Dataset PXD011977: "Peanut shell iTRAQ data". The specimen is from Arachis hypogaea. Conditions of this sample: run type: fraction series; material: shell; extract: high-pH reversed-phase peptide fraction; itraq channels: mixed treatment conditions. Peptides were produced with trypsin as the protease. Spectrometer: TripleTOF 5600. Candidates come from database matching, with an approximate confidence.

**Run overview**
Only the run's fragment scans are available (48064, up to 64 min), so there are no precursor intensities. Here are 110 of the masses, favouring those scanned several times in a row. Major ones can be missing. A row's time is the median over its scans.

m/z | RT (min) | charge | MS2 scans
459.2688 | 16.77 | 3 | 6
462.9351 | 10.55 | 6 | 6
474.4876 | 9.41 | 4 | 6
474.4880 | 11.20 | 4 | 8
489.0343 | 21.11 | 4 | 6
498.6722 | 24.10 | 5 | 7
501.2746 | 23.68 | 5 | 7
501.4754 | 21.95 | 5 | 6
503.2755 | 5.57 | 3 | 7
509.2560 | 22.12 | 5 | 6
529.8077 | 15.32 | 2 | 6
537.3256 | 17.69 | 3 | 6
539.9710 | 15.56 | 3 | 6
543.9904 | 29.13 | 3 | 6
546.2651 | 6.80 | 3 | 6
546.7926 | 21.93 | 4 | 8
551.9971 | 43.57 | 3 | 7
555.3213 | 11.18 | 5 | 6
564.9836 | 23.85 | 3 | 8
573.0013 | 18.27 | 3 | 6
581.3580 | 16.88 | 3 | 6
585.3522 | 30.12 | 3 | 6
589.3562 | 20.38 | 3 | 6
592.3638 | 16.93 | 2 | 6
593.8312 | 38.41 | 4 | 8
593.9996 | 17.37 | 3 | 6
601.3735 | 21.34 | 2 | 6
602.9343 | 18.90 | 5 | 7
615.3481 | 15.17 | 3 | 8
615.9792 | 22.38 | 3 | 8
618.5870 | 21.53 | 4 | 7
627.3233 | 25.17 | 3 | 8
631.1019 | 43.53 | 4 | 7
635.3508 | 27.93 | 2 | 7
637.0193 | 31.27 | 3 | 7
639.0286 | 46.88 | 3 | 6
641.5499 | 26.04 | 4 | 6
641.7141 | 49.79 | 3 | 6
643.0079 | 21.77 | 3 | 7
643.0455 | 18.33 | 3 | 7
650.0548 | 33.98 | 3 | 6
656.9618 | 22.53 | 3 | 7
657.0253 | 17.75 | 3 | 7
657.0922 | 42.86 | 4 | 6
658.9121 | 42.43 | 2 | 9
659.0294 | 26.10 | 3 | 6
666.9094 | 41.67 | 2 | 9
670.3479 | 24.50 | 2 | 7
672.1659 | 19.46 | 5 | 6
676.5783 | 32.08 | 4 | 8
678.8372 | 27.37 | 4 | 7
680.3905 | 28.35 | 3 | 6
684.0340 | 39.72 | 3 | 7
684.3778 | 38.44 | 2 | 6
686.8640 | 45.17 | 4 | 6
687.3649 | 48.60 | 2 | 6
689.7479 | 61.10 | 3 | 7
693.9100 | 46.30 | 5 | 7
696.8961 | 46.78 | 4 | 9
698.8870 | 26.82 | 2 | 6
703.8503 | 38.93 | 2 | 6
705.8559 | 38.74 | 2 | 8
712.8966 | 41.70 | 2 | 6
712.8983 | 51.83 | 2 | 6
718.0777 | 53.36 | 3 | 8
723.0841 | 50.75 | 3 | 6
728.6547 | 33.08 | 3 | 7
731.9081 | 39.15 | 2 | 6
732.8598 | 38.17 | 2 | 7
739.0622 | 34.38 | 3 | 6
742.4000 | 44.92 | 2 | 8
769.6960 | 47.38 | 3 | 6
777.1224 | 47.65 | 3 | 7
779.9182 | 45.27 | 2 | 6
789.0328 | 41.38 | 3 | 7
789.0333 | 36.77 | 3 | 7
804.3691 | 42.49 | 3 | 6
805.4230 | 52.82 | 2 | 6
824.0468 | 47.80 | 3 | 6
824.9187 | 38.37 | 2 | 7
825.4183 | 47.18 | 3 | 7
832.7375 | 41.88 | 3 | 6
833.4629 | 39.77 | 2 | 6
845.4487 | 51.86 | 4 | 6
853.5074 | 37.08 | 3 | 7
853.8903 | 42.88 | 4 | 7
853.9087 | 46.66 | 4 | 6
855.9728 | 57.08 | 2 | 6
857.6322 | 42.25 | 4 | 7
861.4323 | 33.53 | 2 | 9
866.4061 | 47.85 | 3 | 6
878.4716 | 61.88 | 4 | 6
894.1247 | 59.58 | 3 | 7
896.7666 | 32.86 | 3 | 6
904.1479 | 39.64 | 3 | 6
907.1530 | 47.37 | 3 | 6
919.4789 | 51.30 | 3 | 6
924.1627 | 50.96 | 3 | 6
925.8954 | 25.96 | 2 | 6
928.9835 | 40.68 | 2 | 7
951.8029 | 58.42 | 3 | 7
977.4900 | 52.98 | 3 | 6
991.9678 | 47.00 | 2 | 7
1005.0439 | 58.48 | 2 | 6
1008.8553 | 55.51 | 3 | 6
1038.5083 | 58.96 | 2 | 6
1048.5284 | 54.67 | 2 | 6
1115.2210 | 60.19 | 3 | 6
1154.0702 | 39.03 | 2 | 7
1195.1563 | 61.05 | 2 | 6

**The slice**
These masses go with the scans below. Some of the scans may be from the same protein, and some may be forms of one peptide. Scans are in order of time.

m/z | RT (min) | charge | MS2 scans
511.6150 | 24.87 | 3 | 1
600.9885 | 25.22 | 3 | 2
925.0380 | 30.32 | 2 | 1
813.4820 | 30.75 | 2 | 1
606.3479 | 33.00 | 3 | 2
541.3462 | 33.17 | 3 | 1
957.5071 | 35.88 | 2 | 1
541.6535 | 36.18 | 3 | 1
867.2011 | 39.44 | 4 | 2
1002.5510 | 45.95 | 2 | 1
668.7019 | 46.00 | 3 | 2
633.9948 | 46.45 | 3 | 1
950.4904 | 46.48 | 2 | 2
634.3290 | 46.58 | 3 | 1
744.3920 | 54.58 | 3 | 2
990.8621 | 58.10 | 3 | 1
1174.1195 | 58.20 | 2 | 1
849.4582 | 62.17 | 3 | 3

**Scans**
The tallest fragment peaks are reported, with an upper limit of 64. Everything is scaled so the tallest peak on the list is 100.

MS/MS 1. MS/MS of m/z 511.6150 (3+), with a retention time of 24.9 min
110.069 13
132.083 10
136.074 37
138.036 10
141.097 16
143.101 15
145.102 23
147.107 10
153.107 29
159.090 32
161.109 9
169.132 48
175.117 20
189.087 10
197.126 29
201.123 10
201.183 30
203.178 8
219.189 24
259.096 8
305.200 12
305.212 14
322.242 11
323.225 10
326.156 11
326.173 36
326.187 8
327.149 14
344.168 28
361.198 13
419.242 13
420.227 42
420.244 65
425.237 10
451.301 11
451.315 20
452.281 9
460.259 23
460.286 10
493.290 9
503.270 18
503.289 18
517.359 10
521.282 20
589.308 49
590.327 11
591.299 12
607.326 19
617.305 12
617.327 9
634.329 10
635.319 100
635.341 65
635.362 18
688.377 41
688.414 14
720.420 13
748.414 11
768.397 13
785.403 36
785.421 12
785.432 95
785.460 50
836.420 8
Best candidate: [iTRAQ8plex]-DTNIPVEVWR (secure, 99%)
Fragment ions:
| m/z | ion |
|---|---|
| 175.117 | y1 |
| 361.198 | y2 |
| 460.259 | y3 |
| 589.308 | y4 |
| 688.377 | y5 |
| 785.432 | y6 |
| 420.244 | b1 |
| 521.282 | b2 |
| 635.341 | b3 |
| 748.414 | b4 |
| 344.168 | y2-NH3 |
| 768.397 | y6-NH3 |
| 503.270 | b2-H2O |
| 617.327 | b3-H2O |
| 493.290 | a2 |
| 607.326 | a3 |
| 720.420 | a4 |
| 326.173 | internal PVE |
| 425.237 | internal PVEV |
| 159.090 | immonium W |
| 305.212 | intact tag |

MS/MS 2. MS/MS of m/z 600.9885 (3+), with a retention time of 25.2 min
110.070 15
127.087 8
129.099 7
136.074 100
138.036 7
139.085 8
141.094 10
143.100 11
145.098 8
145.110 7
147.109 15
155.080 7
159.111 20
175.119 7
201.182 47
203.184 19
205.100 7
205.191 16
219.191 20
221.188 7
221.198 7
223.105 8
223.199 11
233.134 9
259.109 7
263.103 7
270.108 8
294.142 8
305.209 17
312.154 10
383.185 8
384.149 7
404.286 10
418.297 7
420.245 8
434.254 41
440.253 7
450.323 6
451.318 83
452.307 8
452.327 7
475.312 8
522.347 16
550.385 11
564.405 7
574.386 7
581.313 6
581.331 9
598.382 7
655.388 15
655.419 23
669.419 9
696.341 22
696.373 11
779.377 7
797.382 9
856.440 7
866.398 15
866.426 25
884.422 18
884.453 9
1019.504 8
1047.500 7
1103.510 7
Best candidate: [iTRAQ8plex]-EFDTSYVGFK[iTRAQ8plex] (secure, 99%)
Fragment ions:
| m/z | ion |
|---|---|
| 451.318 | y1 |
| 598.382 | y2 |
| 655.419 | y3 |
| 434.254 | b1 |
| 581.331 | b2 |
| 696.341 | b3 |
| 797.382 | b4 |
| 884.422 | b5 |
| 1047.500 | b6 |
| 779.377 | b4-H2O |
| 866.426 | b5-H2O |
| 136.074 | immonium Y |

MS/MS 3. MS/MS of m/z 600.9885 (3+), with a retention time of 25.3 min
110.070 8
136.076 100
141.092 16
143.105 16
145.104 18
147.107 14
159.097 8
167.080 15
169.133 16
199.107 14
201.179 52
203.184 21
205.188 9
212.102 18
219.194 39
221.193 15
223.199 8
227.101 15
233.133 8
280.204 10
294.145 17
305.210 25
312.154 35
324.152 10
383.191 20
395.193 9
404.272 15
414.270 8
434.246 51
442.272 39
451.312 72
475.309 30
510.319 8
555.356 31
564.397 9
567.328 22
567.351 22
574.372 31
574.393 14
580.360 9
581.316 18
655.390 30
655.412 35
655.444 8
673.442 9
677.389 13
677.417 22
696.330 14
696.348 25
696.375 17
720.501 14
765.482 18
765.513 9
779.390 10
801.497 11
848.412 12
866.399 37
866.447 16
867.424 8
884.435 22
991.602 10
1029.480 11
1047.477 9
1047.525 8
The same precursor as scan 2 and at about the same time. The peaks in common include that scan's b1, b3, b5, b6, y1 and y3.
Best candidate: [iTRAQ8plex]-EFDTSYVGFK[iTRAQ8plex] (secure, 99%)
Fragment ions:
| m/z | ion |
|---|---|
| 451.312 | y1 |
| 655.412 | y3 |
| 434.246 | b1 |
| 581.316 | b2 |
| 696.348 | b3 |
| 884.435 | b5 |
| 1047.477 | b6 |
| 779.390 | b4-H2O |
| 866.399 | b5-H2O |
| 1029.480 | b6-H2O |
| 136.076 | immonium Y |
| 305.210 | intact tag |

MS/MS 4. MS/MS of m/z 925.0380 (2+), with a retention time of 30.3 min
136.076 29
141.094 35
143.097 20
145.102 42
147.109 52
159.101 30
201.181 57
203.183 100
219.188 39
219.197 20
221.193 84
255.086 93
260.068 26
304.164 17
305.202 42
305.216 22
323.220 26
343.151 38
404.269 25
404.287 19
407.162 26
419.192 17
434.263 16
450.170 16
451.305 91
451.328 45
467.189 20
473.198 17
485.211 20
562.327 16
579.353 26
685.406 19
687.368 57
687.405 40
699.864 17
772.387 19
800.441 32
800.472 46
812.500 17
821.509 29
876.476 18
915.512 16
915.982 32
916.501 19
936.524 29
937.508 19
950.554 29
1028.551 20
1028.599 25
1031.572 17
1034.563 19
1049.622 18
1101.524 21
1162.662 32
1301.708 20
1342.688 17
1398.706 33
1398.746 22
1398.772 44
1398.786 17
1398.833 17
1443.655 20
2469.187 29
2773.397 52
Best candidate: [iTRAQ8plex]-LGPDLVADAELK[iTRAQ8plex] (outside chance, 30%); alternatively anything else (favoured, 70%)
Fragment ions:
| m/z | ion |
|---|---|
| 451.328 | y1 |
| 950.554 | y6 |
| 1049.622 | y7 |
| 687.405 | b4 |
| 800.472 | b5 |
| 1398.772 | b11 |
| 305.216 | intact tag |

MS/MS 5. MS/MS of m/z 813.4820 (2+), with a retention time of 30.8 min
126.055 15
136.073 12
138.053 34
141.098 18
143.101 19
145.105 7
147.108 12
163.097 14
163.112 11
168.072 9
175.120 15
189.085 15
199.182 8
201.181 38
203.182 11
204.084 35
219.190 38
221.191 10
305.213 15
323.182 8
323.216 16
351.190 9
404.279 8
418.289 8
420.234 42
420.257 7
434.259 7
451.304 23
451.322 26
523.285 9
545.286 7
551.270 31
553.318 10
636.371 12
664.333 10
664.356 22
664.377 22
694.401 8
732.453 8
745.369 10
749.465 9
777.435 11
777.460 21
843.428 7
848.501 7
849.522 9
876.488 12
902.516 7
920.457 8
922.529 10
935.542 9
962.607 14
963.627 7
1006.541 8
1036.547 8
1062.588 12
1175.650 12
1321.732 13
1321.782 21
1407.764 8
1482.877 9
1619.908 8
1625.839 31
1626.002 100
Best candidate: [iTRAQ8plex]-DMIIVEGLK[iTRAQ8plex] (probable, 90%)
Fragment ions:
| m/z | ion |
|---|---|
| 849.522 | y5 |
| 962.607 | y6 |
| 420.234 | b1 |
| 551.270 | b2 |
| 664.356 | b3 |
| 777.435 | b4 |
| 1175.650 | b8 |
| 732.453 | y4-H2O |
| 523.285 | a2 |

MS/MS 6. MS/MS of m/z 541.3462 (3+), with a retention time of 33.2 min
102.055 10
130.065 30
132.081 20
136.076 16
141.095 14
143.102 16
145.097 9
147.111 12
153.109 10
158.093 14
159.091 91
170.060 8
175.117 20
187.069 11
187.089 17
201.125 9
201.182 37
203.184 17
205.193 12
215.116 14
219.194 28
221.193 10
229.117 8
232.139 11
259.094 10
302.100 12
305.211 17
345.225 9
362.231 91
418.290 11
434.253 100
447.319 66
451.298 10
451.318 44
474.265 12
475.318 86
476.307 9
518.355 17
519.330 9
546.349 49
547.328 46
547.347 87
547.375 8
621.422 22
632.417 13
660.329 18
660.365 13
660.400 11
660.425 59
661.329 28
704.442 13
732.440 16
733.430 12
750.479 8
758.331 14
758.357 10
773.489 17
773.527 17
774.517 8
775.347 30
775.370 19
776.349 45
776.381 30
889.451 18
Best candidate: [iTRAQ8plex]-EIILVEGLK[iTRAQ8plex] (secure, 98%)
Fragment ions:
| m/z | ion |
|---|---|
| 451.318 | y1 |
| 621.422 | y3 |
| 750.479 | y4 |
| 434.253 | b1 |
| 547.347 | b2 |
| 660.425 | b3 |
| 547.375 | y2-NH3 |
| 733.430 | y4-NH3 |
| 632.417 | a3 |
| 102.055 | immonium E |
| 305.211 | intact tag |

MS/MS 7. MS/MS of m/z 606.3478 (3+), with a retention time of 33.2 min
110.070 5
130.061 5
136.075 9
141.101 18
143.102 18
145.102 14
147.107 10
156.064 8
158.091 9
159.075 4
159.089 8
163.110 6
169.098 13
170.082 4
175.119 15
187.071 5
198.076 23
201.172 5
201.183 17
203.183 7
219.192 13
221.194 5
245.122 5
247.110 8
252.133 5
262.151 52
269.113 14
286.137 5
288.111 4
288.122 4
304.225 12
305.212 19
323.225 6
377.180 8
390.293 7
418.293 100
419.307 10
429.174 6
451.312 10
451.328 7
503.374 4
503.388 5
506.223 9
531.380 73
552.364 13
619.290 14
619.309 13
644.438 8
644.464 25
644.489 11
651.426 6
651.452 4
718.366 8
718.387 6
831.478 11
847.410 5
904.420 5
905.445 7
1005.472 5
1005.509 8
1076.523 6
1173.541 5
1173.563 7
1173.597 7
Best candidate: [iTRAQ8plex]-LIIPATGEVLEDSR (secure, 99%)
Fragment ions:
| m/z | ion |
|---|---|
| 175.119 | y1 |
| 262.151 | y2 |
| 377.180 | y3 |
| 506.223 | y4 |
| 619.309 | y5 |
| 718.366 | y6 |
| 847.410 | y7 |
| 904.420 | y8 |
| 1005.472 | y9 |
| 1076.523 | y10 |
| 1173.563 | y11 |
| 418.293 | b1 |
| 531.380 | b2 |
| 644.464 | b3 |
| 158.091 | y1-NH3 |
| 245.122 | y2-NH3 |
| 503.388 | a2 |
| 141.101 | internal PA-CO |
| 159.075 | internal TG |
| 169.098 | internal PA |
| 187.071 | internal GE |
| 305.212 | intact tag |

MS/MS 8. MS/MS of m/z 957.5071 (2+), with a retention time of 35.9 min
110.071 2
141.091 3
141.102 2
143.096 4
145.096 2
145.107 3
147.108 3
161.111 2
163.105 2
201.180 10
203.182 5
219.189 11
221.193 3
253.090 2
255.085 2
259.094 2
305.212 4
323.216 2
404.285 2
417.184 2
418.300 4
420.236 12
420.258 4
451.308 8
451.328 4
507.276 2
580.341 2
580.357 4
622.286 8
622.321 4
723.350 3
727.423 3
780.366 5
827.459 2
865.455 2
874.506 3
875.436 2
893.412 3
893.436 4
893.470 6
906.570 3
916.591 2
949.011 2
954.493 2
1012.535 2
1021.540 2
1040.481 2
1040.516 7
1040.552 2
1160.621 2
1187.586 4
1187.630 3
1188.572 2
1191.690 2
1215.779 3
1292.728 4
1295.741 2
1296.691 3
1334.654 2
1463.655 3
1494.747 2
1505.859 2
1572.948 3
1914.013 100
Best candidate: [iTRAQ8plex]-DSDTGLFFFEK[iTRAQ8plex] (secure, 99%)
Fragment ions:
| m/z | ion |
|---|---|
| 580.357 | y2 |
| 727.423 | y3 |
| 874.506 | y4 |
| 1191.690 | y7 |
| 1292.728 | y8 |
| 420.236 | b1 |
| 507.276 | b2 |
| 723.350 | b4 |
| 780.366 | b5 |
| 893.436 | b6 |
| 1040.516 | b7 |
| 1187.586 | b8 |
| 1334.654 | b9 |
| 875.436 | b6-H2O |
| 865.455 | a6 |
| 949.011 | parent-NH3++ |
| 1914.013 | parent |
| 305.212 | intact tag |

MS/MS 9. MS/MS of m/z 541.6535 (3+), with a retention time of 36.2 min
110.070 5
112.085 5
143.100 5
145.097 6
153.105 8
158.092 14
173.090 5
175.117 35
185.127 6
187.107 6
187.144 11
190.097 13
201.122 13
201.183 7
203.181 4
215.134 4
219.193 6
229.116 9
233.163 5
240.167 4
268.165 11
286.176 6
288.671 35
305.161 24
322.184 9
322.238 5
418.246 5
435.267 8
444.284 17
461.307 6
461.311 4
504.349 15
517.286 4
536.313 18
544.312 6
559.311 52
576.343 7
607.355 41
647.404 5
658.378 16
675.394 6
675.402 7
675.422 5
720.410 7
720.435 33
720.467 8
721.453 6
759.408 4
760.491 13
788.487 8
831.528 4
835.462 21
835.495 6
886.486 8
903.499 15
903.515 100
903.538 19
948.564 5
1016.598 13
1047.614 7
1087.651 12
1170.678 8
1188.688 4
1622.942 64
Best candidate: [iTRAQ8plex]-RDVLDIATIFR (secure, 99%)
Fragment ions:
| m/z | ion |
|---|---|
| 175.117 | y1 |
| 322.184 | y2 |
| 435.267 | y3 |
| 536.313 | y4 |
| 607.355 | y5 |
| 720.435 | y6 |
| 835.462 | y7 |
| 948.564 | y8 |
| 1047.614 | y9 |
| 461.311 | b1 |
| 576.343 | b2 |
| 288.671 | b2++ |
| 675.402 | b3 |
| 788.487 | b4 |
| 903.515 | b5 |
| 1016.598 | b6 |
| 1087.651 | b7 |
| 544.312 | b7++ |
| 1188.688 | b8 |
| 158.092 | y1-NH3 |
| 305.161 | y2-NH3 |
| 418.246 | y3-NH3 |
| 559.311 | b2-NH3 |
| 658.378 | b3-NH3 |
| 886.486 | b5-NH3 |
| 1170.678 | b8-H2O |
| 647.404 | a3 |
| 760.491 | a4 |
| 1622.942 | parent |
| 145.097 | internal AT-CO |
| 173.090 | internal AT |
| 185.127 | internal IA |
| 201.122 | internal LD-CO |
| 229.116 | internal LD |
| 268.165 | internal IAT-H2O |
| 286.176 | internal IAT |
| 112.085 | immonium R-NH3 |

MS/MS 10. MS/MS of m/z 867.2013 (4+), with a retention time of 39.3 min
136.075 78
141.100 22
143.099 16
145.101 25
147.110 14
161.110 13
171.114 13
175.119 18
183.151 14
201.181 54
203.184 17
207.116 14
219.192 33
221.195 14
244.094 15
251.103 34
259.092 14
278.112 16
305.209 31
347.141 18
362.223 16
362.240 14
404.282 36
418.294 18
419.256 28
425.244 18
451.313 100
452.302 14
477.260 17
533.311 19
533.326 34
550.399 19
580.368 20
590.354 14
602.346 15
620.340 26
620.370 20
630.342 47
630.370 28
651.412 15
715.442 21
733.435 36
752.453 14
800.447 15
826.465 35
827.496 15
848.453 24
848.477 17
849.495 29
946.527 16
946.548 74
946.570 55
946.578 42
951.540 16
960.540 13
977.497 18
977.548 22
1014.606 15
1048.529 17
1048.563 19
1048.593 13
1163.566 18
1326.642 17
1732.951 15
Best candidate: [iTRAQ8plex]-VESIDEANYAYNYSVVGGVALPPTAEK[iTRAQ8plex] as its M+1 isotope (probable, 90%)
Fragment ions:
| m/z | ion |
|---|---|
| 451.313 | y1 |
| 580.368 | y2 |
| 752.453 | y4 |
| 849.495 | y5 |
| 946.548 | y6 |
| 404.282 | b1 |
| 533.326 | b2 |
| 733.435 | b4 |
| 848.477 | b5 |
| 977.497 | b6 |
| 1048.563 | b7 |
| 602.346 | b3-H2O |
| 715.442 | b4-H2O |
| 136.075 | immonium Y |

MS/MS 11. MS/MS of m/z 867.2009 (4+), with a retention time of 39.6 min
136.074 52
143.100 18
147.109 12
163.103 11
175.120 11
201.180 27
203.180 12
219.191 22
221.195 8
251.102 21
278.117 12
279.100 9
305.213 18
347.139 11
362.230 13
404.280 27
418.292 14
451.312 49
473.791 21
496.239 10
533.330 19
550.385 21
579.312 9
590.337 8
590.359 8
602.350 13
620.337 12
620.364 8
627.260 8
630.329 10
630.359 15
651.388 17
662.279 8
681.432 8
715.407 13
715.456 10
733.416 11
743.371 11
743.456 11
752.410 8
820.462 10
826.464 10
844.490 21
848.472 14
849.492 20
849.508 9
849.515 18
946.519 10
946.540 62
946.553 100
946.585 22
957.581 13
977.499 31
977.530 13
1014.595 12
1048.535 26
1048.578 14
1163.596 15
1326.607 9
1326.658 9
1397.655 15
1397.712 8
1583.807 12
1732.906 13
Best candidate: [iTRAQ8plex]-GGPNLTLGADGTENNENVLSGELNNMVK[iTRAQ8plex] (probable, 90%)
Fragment ions:
| m/z | ion |
|---|---|
| 451.312 | y1 |
| 550.385 | y2 |
| 681.432 | y3 |
| 362.230 | b1 |
| 630.359 | b4 |
| 844.490 | b6 |
| 957.581 | b7 |
| 1014.595 | b8 |
| 1732.906 | y13-H2O |
| 826.464 | b6-H2O |
| 1583.807 | b14-H2O |
| 305.213 | intact tag |
Probably co-isolated: [iTRAQ8plex]-VESIDEANYAYNYSVVGGVALPPTAEK[iTRAQ8plex] [z=4] - b2 533.330, b3 620.364, b5 848.472, y5 849.508, y6 946.553

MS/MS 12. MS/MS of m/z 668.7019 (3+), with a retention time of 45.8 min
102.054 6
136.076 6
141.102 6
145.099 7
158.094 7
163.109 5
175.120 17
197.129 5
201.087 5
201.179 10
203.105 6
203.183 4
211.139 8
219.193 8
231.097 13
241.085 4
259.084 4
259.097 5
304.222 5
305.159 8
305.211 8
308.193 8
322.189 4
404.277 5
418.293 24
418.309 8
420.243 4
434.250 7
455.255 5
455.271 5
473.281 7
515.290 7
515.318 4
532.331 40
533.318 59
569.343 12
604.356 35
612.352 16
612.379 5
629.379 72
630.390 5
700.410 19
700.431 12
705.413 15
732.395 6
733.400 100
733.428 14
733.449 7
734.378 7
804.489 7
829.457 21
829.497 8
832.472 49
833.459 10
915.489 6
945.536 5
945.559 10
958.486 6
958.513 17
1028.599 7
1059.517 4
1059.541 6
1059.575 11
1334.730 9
Best candidate: [iTRAQ8plex]-LDAEVLTEEAPPLFR (secure, 99%)
Fragment ions:
| m/z | ion |
|---|---|
| 175.120 | y1 |
| 322.189 | y2 |
| 532.331 | y4 |
| 629.379 | y5 |
| 700.410 | y6 |
| 829.457 | y7 |
| 958.486 | y8 |
| 1059.541 | y9 |
| 418.293 | b1 |
| 533.318 | b2 |
| 604.356 | b3 |
| 733.400 | b4 |
| 832.472 | b5 |
| 945.559 | b6 |
| 158.094 | y1-NH3 |
| 305.159 | y2-NH3 |
| 515.290 | y4-NH3 |
| 612.352 | y5-NH3 |
| 515.318 | b2-H2O |
| 1028.599 | b7-H2O |
| 201.087 | internal AE |
| 231.097 | internal TE |
| 102.054 | immonium E |
| 305.211 | intact tag |

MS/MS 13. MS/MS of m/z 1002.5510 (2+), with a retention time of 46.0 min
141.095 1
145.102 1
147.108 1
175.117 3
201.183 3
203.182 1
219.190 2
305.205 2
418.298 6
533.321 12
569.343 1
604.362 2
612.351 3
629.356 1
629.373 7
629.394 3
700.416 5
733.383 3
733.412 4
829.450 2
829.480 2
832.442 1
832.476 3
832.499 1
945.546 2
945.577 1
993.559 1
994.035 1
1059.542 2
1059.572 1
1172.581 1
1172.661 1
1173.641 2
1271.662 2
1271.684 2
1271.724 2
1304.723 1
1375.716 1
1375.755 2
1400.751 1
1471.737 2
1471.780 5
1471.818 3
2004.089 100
The same neutral mass as scan 12, in a different charge state and at about the same time. Recurring here: scan 12's b4, b5, b6, y1, y5, y6, y7 and y9.
Best candidate: [iTRAQ8plex]-LDAEVLTEEAPPLFR (secure, 99%)
Fragment ions:
| m/z | ion |
|---|---|
| 175.117 | y1 |
| 629.373 | y5 |
| 700.416 | y6 |
| 829.450 | y7 |
| 1059.542 | y9 |
| 1271.684 | y11 |
| 1400.751 | y12 |
| 1471.780 | y13 |
| 418.298 | b1 |
| 533.321 | b2 |
| 604.362 | b3 |
| 733.412 | b4 |
| 832.476 | b5 |
| 945.546 | b6 |
| 1375.716 | b10 |
| 612.351 | y5-NH3 |
| 993.559 | parent-H2O++ |
| 994.035 | parent-NH3++ |
| 2004.089 | parent |

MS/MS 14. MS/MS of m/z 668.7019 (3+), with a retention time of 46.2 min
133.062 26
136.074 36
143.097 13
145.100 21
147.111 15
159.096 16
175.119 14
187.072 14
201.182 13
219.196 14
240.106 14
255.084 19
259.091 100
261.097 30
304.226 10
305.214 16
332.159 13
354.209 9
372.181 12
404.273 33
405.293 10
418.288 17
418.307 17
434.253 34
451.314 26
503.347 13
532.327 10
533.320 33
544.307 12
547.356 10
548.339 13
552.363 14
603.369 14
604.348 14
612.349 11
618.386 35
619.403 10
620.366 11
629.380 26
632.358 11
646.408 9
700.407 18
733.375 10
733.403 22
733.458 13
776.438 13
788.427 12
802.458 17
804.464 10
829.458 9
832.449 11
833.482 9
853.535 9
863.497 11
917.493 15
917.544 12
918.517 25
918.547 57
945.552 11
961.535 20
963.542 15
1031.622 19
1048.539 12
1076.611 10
Same precursor as scan 12 and at about the same time. The peaks in common include that scan's b2, b4, b6, y1, y4, y5, y6 and y7.
Best candidate: [iTRAQ8plex]-LDAEVLTEEAPPLFR (probable, 90%)
Fragment ions:
| m/z | ion |
|---|---|
| 175.119 | y1 |
| 532.327 | y4 |
| 629.380 | y5 |
| 700.407 | y6 |
| 829.458 | y7 |
| 533.320 | b2 |
| 733.403 | b4 |
| 945.552 | b6 |
| 612.349 | y5-NH3 |
| 305.214 | intact tag |

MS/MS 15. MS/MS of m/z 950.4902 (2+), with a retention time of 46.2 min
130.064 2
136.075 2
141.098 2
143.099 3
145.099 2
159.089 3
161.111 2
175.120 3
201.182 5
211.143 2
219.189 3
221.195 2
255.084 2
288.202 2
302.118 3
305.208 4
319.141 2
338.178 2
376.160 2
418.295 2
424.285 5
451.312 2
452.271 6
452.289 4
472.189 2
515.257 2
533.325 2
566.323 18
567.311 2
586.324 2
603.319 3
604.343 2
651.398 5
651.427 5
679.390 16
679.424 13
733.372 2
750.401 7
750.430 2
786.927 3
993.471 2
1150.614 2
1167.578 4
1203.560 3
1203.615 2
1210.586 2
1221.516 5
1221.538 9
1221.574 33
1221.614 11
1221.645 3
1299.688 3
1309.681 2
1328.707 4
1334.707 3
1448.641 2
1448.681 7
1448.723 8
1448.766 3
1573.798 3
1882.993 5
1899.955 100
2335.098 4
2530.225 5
Best candidate: [iTRAQ8plex]-FNIPMNEFPIMSR (secure, 99%)
Fragment ions:
| m/z | ion |
|---|---|
| 175.120 | y1 |
| 603.319 | y5 |
| 750.401 | y6 |
| 993.471 | y8 |
| 1221.574 | y10 |
| 1448.723 | y12 |
| 452.289 | b1 |
| 566.323 | b2 |
| 376.160 | y3-NH3 |
| 733.372 | y6-NH3 |
| 1203.560 | y10-H2O |
| 424.285 | a1 |
| 472.189 | internal PMNE |

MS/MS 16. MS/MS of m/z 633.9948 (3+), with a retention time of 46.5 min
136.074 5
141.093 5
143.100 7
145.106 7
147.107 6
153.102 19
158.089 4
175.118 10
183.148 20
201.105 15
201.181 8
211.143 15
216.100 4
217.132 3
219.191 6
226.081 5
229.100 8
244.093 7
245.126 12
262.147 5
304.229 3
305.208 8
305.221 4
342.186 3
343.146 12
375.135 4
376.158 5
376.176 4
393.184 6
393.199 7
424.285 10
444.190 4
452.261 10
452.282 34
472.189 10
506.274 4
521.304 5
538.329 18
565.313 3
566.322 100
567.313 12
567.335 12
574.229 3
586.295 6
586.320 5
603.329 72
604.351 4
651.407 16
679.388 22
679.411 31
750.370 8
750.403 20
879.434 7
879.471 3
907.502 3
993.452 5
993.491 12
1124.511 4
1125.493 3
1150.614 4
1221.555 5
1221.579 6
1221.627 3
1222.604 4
The same neutral mass as scan 15, at another charge and at about the same time. Shared peaks include scan 15's b1, b2, y1, y5, y6, y8 and y10.
Best candidate: [iTRAQ8plex]-FNIPMNEFPIMSR (secure, 99%)
Fragment ions:
| m/z | ion |
|---|---|
| 175.118 | y1 |
| 262.147 | y2 |
| 393.184 | y3 |
| 506.274 | y4 |
| 603.329 | y5 |
| 750.403 | y6 |
| 879.434 | y7 |
| 993.491 | y8 |
| 1124.511 | y9 |
| 1221.579 | y10 |
| 452.282 | b1 |
| 566.322 | b2 |
| 679.411 | b3 |
| 907.502 | b5 |
| 245.126 | y2-NH3 |
| 376.158 | y3-NH3 |
| 586.295 | y5-NH3 |
| 424.285 | a1 |
| 538.329 | a2 |
| 651.407 | a3 |
| 183.148 | internal IP-CO |
| 201.105 | internal PM-CO |
| 211.143 | internal IP |
| 216.100 | internal NE-CO |
| 226.081 | internal NE-H2O |
| 229.100 | internal PM |
| 244.093 | internal NE |
| 342.186 | internal IPM |
| 375.135 | internal MNE |
| 472.189 | internal PMNE |

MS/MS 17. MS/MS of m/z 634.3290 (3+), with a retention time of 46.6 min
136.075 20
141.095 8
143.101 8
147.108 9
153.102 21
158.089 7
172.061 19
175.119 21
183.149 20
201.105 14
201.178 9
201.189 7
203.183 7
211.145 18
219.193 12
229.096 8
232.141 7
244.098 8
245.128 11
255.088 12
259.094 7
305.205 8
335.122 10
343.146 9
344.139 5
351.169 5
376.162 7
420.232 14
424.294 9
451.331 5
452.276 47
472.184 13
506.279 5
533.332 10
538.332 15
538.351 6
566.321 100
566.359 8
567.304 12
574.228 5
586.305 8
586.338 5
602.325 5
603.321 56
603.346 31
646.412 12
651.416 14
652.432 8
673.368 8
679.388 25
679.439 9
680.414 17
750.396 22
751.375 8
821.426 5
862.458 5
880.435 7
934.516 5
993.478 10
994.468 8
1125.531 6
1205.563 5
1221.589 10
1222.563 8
Best candidate: [iTRAQ8plex]-FNIPMNEFPIMSR as its M+1 isotope (probable, 95%)
Fragment ions:
| m/z | ion |
|---|---|
| 175.119 | y1 |
| 506.279 | y4 |
| 603.321 | y5 |
| 750.396 | y6 |
| 993.478 | y8 |
| 1221.589 | y10 |
| 452.276 | b1 |
| 566.321 | b2 |
| 245.128 | y2-NH3 |
| 376.162 | y3-NH3 |
| 586.305 | y5-NH3 |
| 424.294 | a1 |
| 538.332 | a2 |
| 651.416 | a3 |
| 343.146 | internal PMN |
| 472.184 | internal PMNE |

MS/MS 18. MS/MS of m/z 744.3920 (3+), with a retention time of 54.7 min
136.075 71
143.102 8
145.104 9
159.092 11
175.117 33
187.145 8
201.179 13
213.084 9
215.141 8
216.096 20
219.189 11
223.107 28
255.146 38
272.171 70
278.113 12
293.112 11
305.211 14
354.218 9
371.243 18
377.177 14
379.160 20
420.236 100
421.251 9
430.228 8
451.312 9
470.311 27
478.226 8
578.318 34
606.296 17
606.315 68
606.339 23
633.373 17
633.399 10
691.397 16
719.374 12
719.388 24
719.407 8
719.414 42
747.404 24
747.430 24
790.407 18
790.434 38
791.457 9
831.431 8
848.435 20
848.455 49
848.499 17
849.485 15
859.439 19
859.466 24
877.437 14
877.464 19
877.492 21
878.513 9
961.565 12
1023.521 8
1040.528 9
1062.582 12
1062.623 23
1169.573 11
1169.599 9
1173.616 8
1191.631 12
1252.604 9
Best candidate: [iTRAQ8plex]-DWLASYETLTNYVVPR (secure, 99%)
Fragment ions:
| m/z | ion |
|---|---|
| 175.117 | y1 |
| 272.171 | y2 |
| 371.243 | y3 |
| 470.311 | y4 |
| 633.373 | y5 |
| 747.404 | y6 |
| 848.455 | y7 |
| 961.565 | y8 |
| 1062.582 | y9 |
| 1191.631 | y10 |
| 420.236 | b1 |
| 606.315 | b2 |
| 719.407 | b3 |
| 790.434 | b4 |
| 877.464 | b5 |
| 1040.528 | b6 |
| 1169.573 | b7 |
| 255.146 | y2-NH3 |
| 354.218 | y3-NH3 |
| 831.431 | y7-NH3 |
| 1173.616 | y10-H2O |
| 859.466 | b5-H2O |
| 1252.604 | b8-H2O |
| 578.318 | a2 |
| 691.397 | a3 |
| 216.096 | internal TN |
| 278.113 | internal NY |
| 293.112 | internal YE |
| 377.177 | internal NYV |
| 379.160 | internal TNY |
| 430.228 | internal TLTN |
| 478.226 | internal TNYV |
| 136.075 | immonium Y |
| 159.092 | immonium W |
| 305.211 | intact tag |

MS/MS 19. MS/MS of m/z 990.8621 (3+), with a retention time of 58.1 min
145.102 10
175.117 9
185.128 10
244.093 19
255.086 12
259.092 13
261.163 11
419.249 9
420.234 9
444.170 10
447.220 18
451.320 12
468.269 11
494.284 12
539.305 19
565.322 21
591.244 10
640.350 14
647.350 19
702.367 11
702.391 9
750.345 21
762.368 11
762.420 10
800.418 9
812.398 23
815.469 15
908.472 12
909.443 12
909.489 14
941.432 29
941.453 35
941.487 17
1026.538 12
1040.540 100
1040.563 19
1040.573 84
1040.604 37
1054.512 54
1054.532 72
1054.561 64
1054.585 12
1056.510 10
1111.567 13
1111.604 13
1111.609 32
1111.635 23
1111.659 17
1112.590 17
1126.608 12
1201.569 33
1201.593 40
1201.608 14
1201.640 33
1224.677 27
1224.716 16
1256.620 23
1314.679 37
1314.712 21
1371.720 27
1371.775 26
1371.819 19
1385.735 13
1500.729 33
Best candidate: [iTRAQ8plex]-YATGDEIFLADVFLAPQLHAAFTR (secure, 99%)
Fragment ions:
| m/z | ion |
|---|---|
| 175.117 | y1 |
| 702.367 | y6 |
| 1040.563 | y9 |
| 1111.604 | y10 |
| 1224.677 | y11 |
| 1371.775 | y12 |
| 468.269 | b1 |
| 539.305 | b2 |
| 640.350 | b3 |
| 812.398 | b5 |
| 941.453 | b6 |
| 1054.532 | b7 |
| 1201.608 | b8 |
| 1314.679 | b9 |
| 1385.735 | b10 |
| 1500.729 | b11 |
| 1026.538 | a7 |
| 447.220 | internal FLAD |

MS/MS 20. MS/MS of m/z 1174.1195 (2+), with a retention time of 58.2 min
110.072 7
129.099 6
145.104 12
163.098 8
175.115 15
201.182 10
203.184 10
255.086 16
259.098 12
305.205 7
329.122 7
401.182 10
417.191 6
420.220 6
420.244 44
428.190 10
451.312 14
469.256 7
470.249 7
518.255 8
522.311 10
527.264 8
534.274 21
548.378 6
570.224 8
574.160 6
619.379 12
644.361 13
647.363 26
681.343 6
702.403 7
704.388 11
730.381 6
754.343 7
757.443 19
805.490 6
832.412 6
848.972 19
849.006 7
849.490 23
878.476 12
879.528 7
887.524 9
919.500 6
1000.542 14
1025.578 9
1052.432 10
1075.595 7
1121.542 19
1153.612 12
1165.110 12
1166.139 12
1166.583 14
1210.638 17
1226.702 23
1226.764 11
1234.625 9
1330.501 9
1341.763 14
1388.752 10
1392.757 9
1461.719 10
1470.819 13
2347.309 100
Best candidate: [iTRAQ8plex]-DNITEEDLLNEINEIIR (secure, 99%)
Fragment ions:
| m/z | ion |
|---|---|
| 175.115 | y1 |
| 644.361 | y5 |
| 757.443 | y6 |
| 1000.542 | y8 |
| 1226.702 | y10 |
| 1341.763 | y11 |
| 420.244 | b1 |
| 534.274 | b2 |
| 647.363 | b3 |
| 1121.542 | b7 |
| 1234.625 | b8 |
| 1461.719 | b10 |
| 619.379 | a3 |
| 1165.110 | parent-H2O++ |

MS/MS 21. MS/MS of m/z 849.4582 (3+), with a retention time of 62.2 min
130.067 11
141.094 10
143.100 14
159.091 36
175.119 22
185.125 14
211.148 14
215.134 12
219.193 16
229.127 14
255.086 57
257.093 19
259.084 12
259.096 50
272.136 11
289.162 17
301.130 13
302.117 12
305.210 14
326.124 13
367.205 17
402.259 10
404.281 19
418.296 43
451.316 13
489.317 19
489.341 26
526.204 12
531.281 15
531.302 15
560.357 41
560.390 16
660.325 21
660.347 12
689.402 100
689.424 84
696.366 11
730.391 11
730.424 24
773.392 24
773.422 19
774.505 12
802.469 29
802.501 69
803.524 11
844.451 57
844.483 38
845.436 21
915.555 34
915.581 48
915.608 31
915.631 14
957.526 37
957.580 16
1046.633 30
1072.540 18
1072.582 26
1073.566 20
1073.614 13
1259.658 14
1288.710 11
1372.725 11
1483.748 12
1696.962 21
Best candidate: [iTRAQ8plex]-LAAEILMQNWDIALEELNR (secure, 99%)
Fragment ions:
| m/z | ion |
|---|---|
| 175.119 | y1 |
| 289.162 | y2 |
| 531.281 | y4 |
| 660.325 | y5 |
| 773.422 | y6 |
| 844.451 | y7 |
| 957.526 | y8 |
| 1072.582 | y9 |
| 418.296 | b1 |
| 489.341 | b2 |
| 689.424 | b4 |
| 802.501 | b5 |
| 915.581 | b6 |
| 1046.633 | b7 |
| 1288.710 | b9 |
| 272.136 | y2-NH3 |
| 774.505 | a5 |
| 159.091 | immonium W |
| 305.210 | intact tag |

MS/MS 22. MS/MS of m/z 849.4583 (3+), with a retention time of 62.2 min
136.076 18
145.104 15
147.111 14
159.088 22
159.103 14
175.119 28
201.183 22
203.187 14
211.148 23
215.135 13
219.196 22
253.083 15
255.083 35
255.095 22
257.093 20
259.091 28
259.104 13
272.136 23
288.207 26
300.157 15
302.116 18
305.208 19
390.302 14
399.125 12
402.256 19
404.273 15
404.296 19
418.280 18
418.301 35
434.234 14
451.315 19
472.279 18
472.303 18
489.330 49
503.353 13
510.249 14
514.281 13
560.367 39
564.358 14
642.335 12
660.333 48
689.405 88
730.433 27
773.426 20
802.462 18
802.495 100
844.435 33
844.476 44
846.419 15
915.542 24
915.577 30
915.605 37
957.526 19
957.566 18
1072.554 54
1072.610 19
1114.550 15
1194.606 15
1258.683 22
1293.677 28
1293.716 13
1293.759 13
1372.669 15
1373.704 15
The same precursor as scan 21 and at about the same time. Shared peaks include scan 21's b2, b5, b6, y1, y5, y6, y7 and y8.
Best candidate: [iTRAQ8plex]-LAAEILMQNWDIALEELNR (secure, 99%)
Fragment ions:
| m/z | ion |
|---|---|
| 175.119 | y1 |
| 660.333 | y5 |
| 773.426 | y6 |
| 844.435 | y7 |
| 957.526 | y8 |
| 1072.554 | y9 |
| 1372.669 | y11 |
| 418.301 | b1 |
| 489.330 | b2 |
| 560.367 | b3 |
| 689.405 | b4 |
| 802.495 | b5 |
| 915.577 | b6 |
| 272.136 | y2-NH3 |
| 390.302 | a1 |
| 159.088 | immonium W |
| 305.208 | intact tag |

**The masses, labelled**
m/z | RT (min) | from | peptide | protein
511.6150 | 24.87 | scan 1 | [iTRAQ8plex]-DTNIPVEVWR | methionine--tRNA ligase (A0A445E2D4)
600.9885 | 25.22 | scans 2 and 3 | [iTRAQ8plex]-EFDTSYVGFK[iTRAQ8plex] | Cyclase family protein (A0A445BEY7)
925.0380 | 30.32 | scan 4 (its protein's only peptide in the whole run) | [iTRAQ8plex]-LGPDLVADAELK[iTRAQ8plex] (only a guess) | Disease resistance RPP13-like protein 1 (A0A445EGC7), if the peptide is right (rests on one peptide)
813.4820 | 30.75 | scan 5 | [iTRAQ8plex]-DMIIVEGLK[iTRAQ8plex] | Cyclase family protein (A0A445BEY7)
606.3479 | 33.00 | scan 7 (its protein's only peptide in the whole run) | [iTRAQ8plex]-LIIPATGEVLEDSR | Ubiquitin-like domain-containing protein (A0A445DUP2) (rests on one peptide)
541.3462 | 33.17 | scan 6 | [iTRAQ8plex]-EIILVEGLK[iTRAQ8plex] | Cyclase family protein (A0A445BEY7)
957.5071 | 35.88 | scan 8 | [iTRAQ8plex]-DSDTGLFFFEK[iTRAQ8plex] | Nuclear cap-binding protein subunit 1 (A0A445CTD5)
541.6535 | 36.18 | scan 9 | [iTRAQ8plex]-RDVLDIATIFR | ACT domain-containing protein (A0A445DN93)
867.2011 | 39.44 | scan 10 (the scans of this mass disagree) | [iTRAQ8plex]-VESIDEANYAYNYSVVGGVALPPTAEK[iTRAQ8plex] as its M+1 isotope | Bet v I/Major latex protein domain-containing protein (A0A445AWT1)
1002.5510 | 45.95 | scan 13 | [iTRAQ8plex]-LDAEVLTEEAPPLFR | Nuclear cap-binding protein subunit 1 (A0A445CTD5)
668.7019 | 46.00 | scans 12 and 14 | [iTRAQ8plex]-LDAEVLTEEAPPLFR | Nuclear cap-binding protein subunit 1 (A0A445CTD5)
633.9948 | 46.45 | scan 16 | [iTRAQ8plex]-FNIPMNEFPIMSR | Glutathione S-transferase 2 (B4UW81)
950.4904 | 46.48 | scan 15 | [iTRAQ8plex]-FNIPMNEFPIMSR | Glutathione S-transferase 2 (B4UW81)
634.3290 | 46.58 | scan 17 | [iTRAQ8plex]-FNIPMNEFPIMSR as its M+1 isotope | Glutathione S-transferase 2 (B4UW81)
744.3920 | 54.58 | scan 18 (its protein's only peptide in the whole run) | [iTRAQ8plex]-DWLASYETLTNYVVPR | V-type proton ATPase subunit C (A0A444YS81) (rests on one peptide)
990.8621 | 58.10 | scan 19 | [iTRAQ8plex]-YATGDEIFLADVFLAPQLHAAFTR | Glutathione S-transferase 2 (B4UW81)
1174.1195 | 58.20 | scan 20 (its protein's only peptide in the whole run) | [iTRAQ8plex]-DNITEEDLLNEINEIIR | mRNA guanylyltransferase (A0A445AK04) (rests on one peptide)
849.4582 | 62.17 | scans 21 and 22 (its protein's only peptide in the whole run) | [iTRAQ8plex]-LAAEILMQNWDIALEELNR | Eukaryotic translation initiation factor 3 subunit E (A0A445E0S1) (rests on one peptide)

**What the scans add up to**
- Scans 2, 3, 5 and 6: 3 peptides of Cyclase family protein (Ahy_A09g042167, A0A445BEY7). These scans cover residues 229-237, 448-457 and 498-506 of its 572 residues.
- Scans 8, 11, 12, 13 and 14: 3 peptides of Nuclear cap-binding protein subunit 1 (Ahy_A06g029507, A0A445CTD5). These scans cover residues 194-204, 495-522 and 849-863 of its 877 residues.
- Scans 15, 16, 17 and 19: 2 peptides of Glutathione S-transferase 2 (B4UW81). These scans cover residues 138-174 of its 179 residues.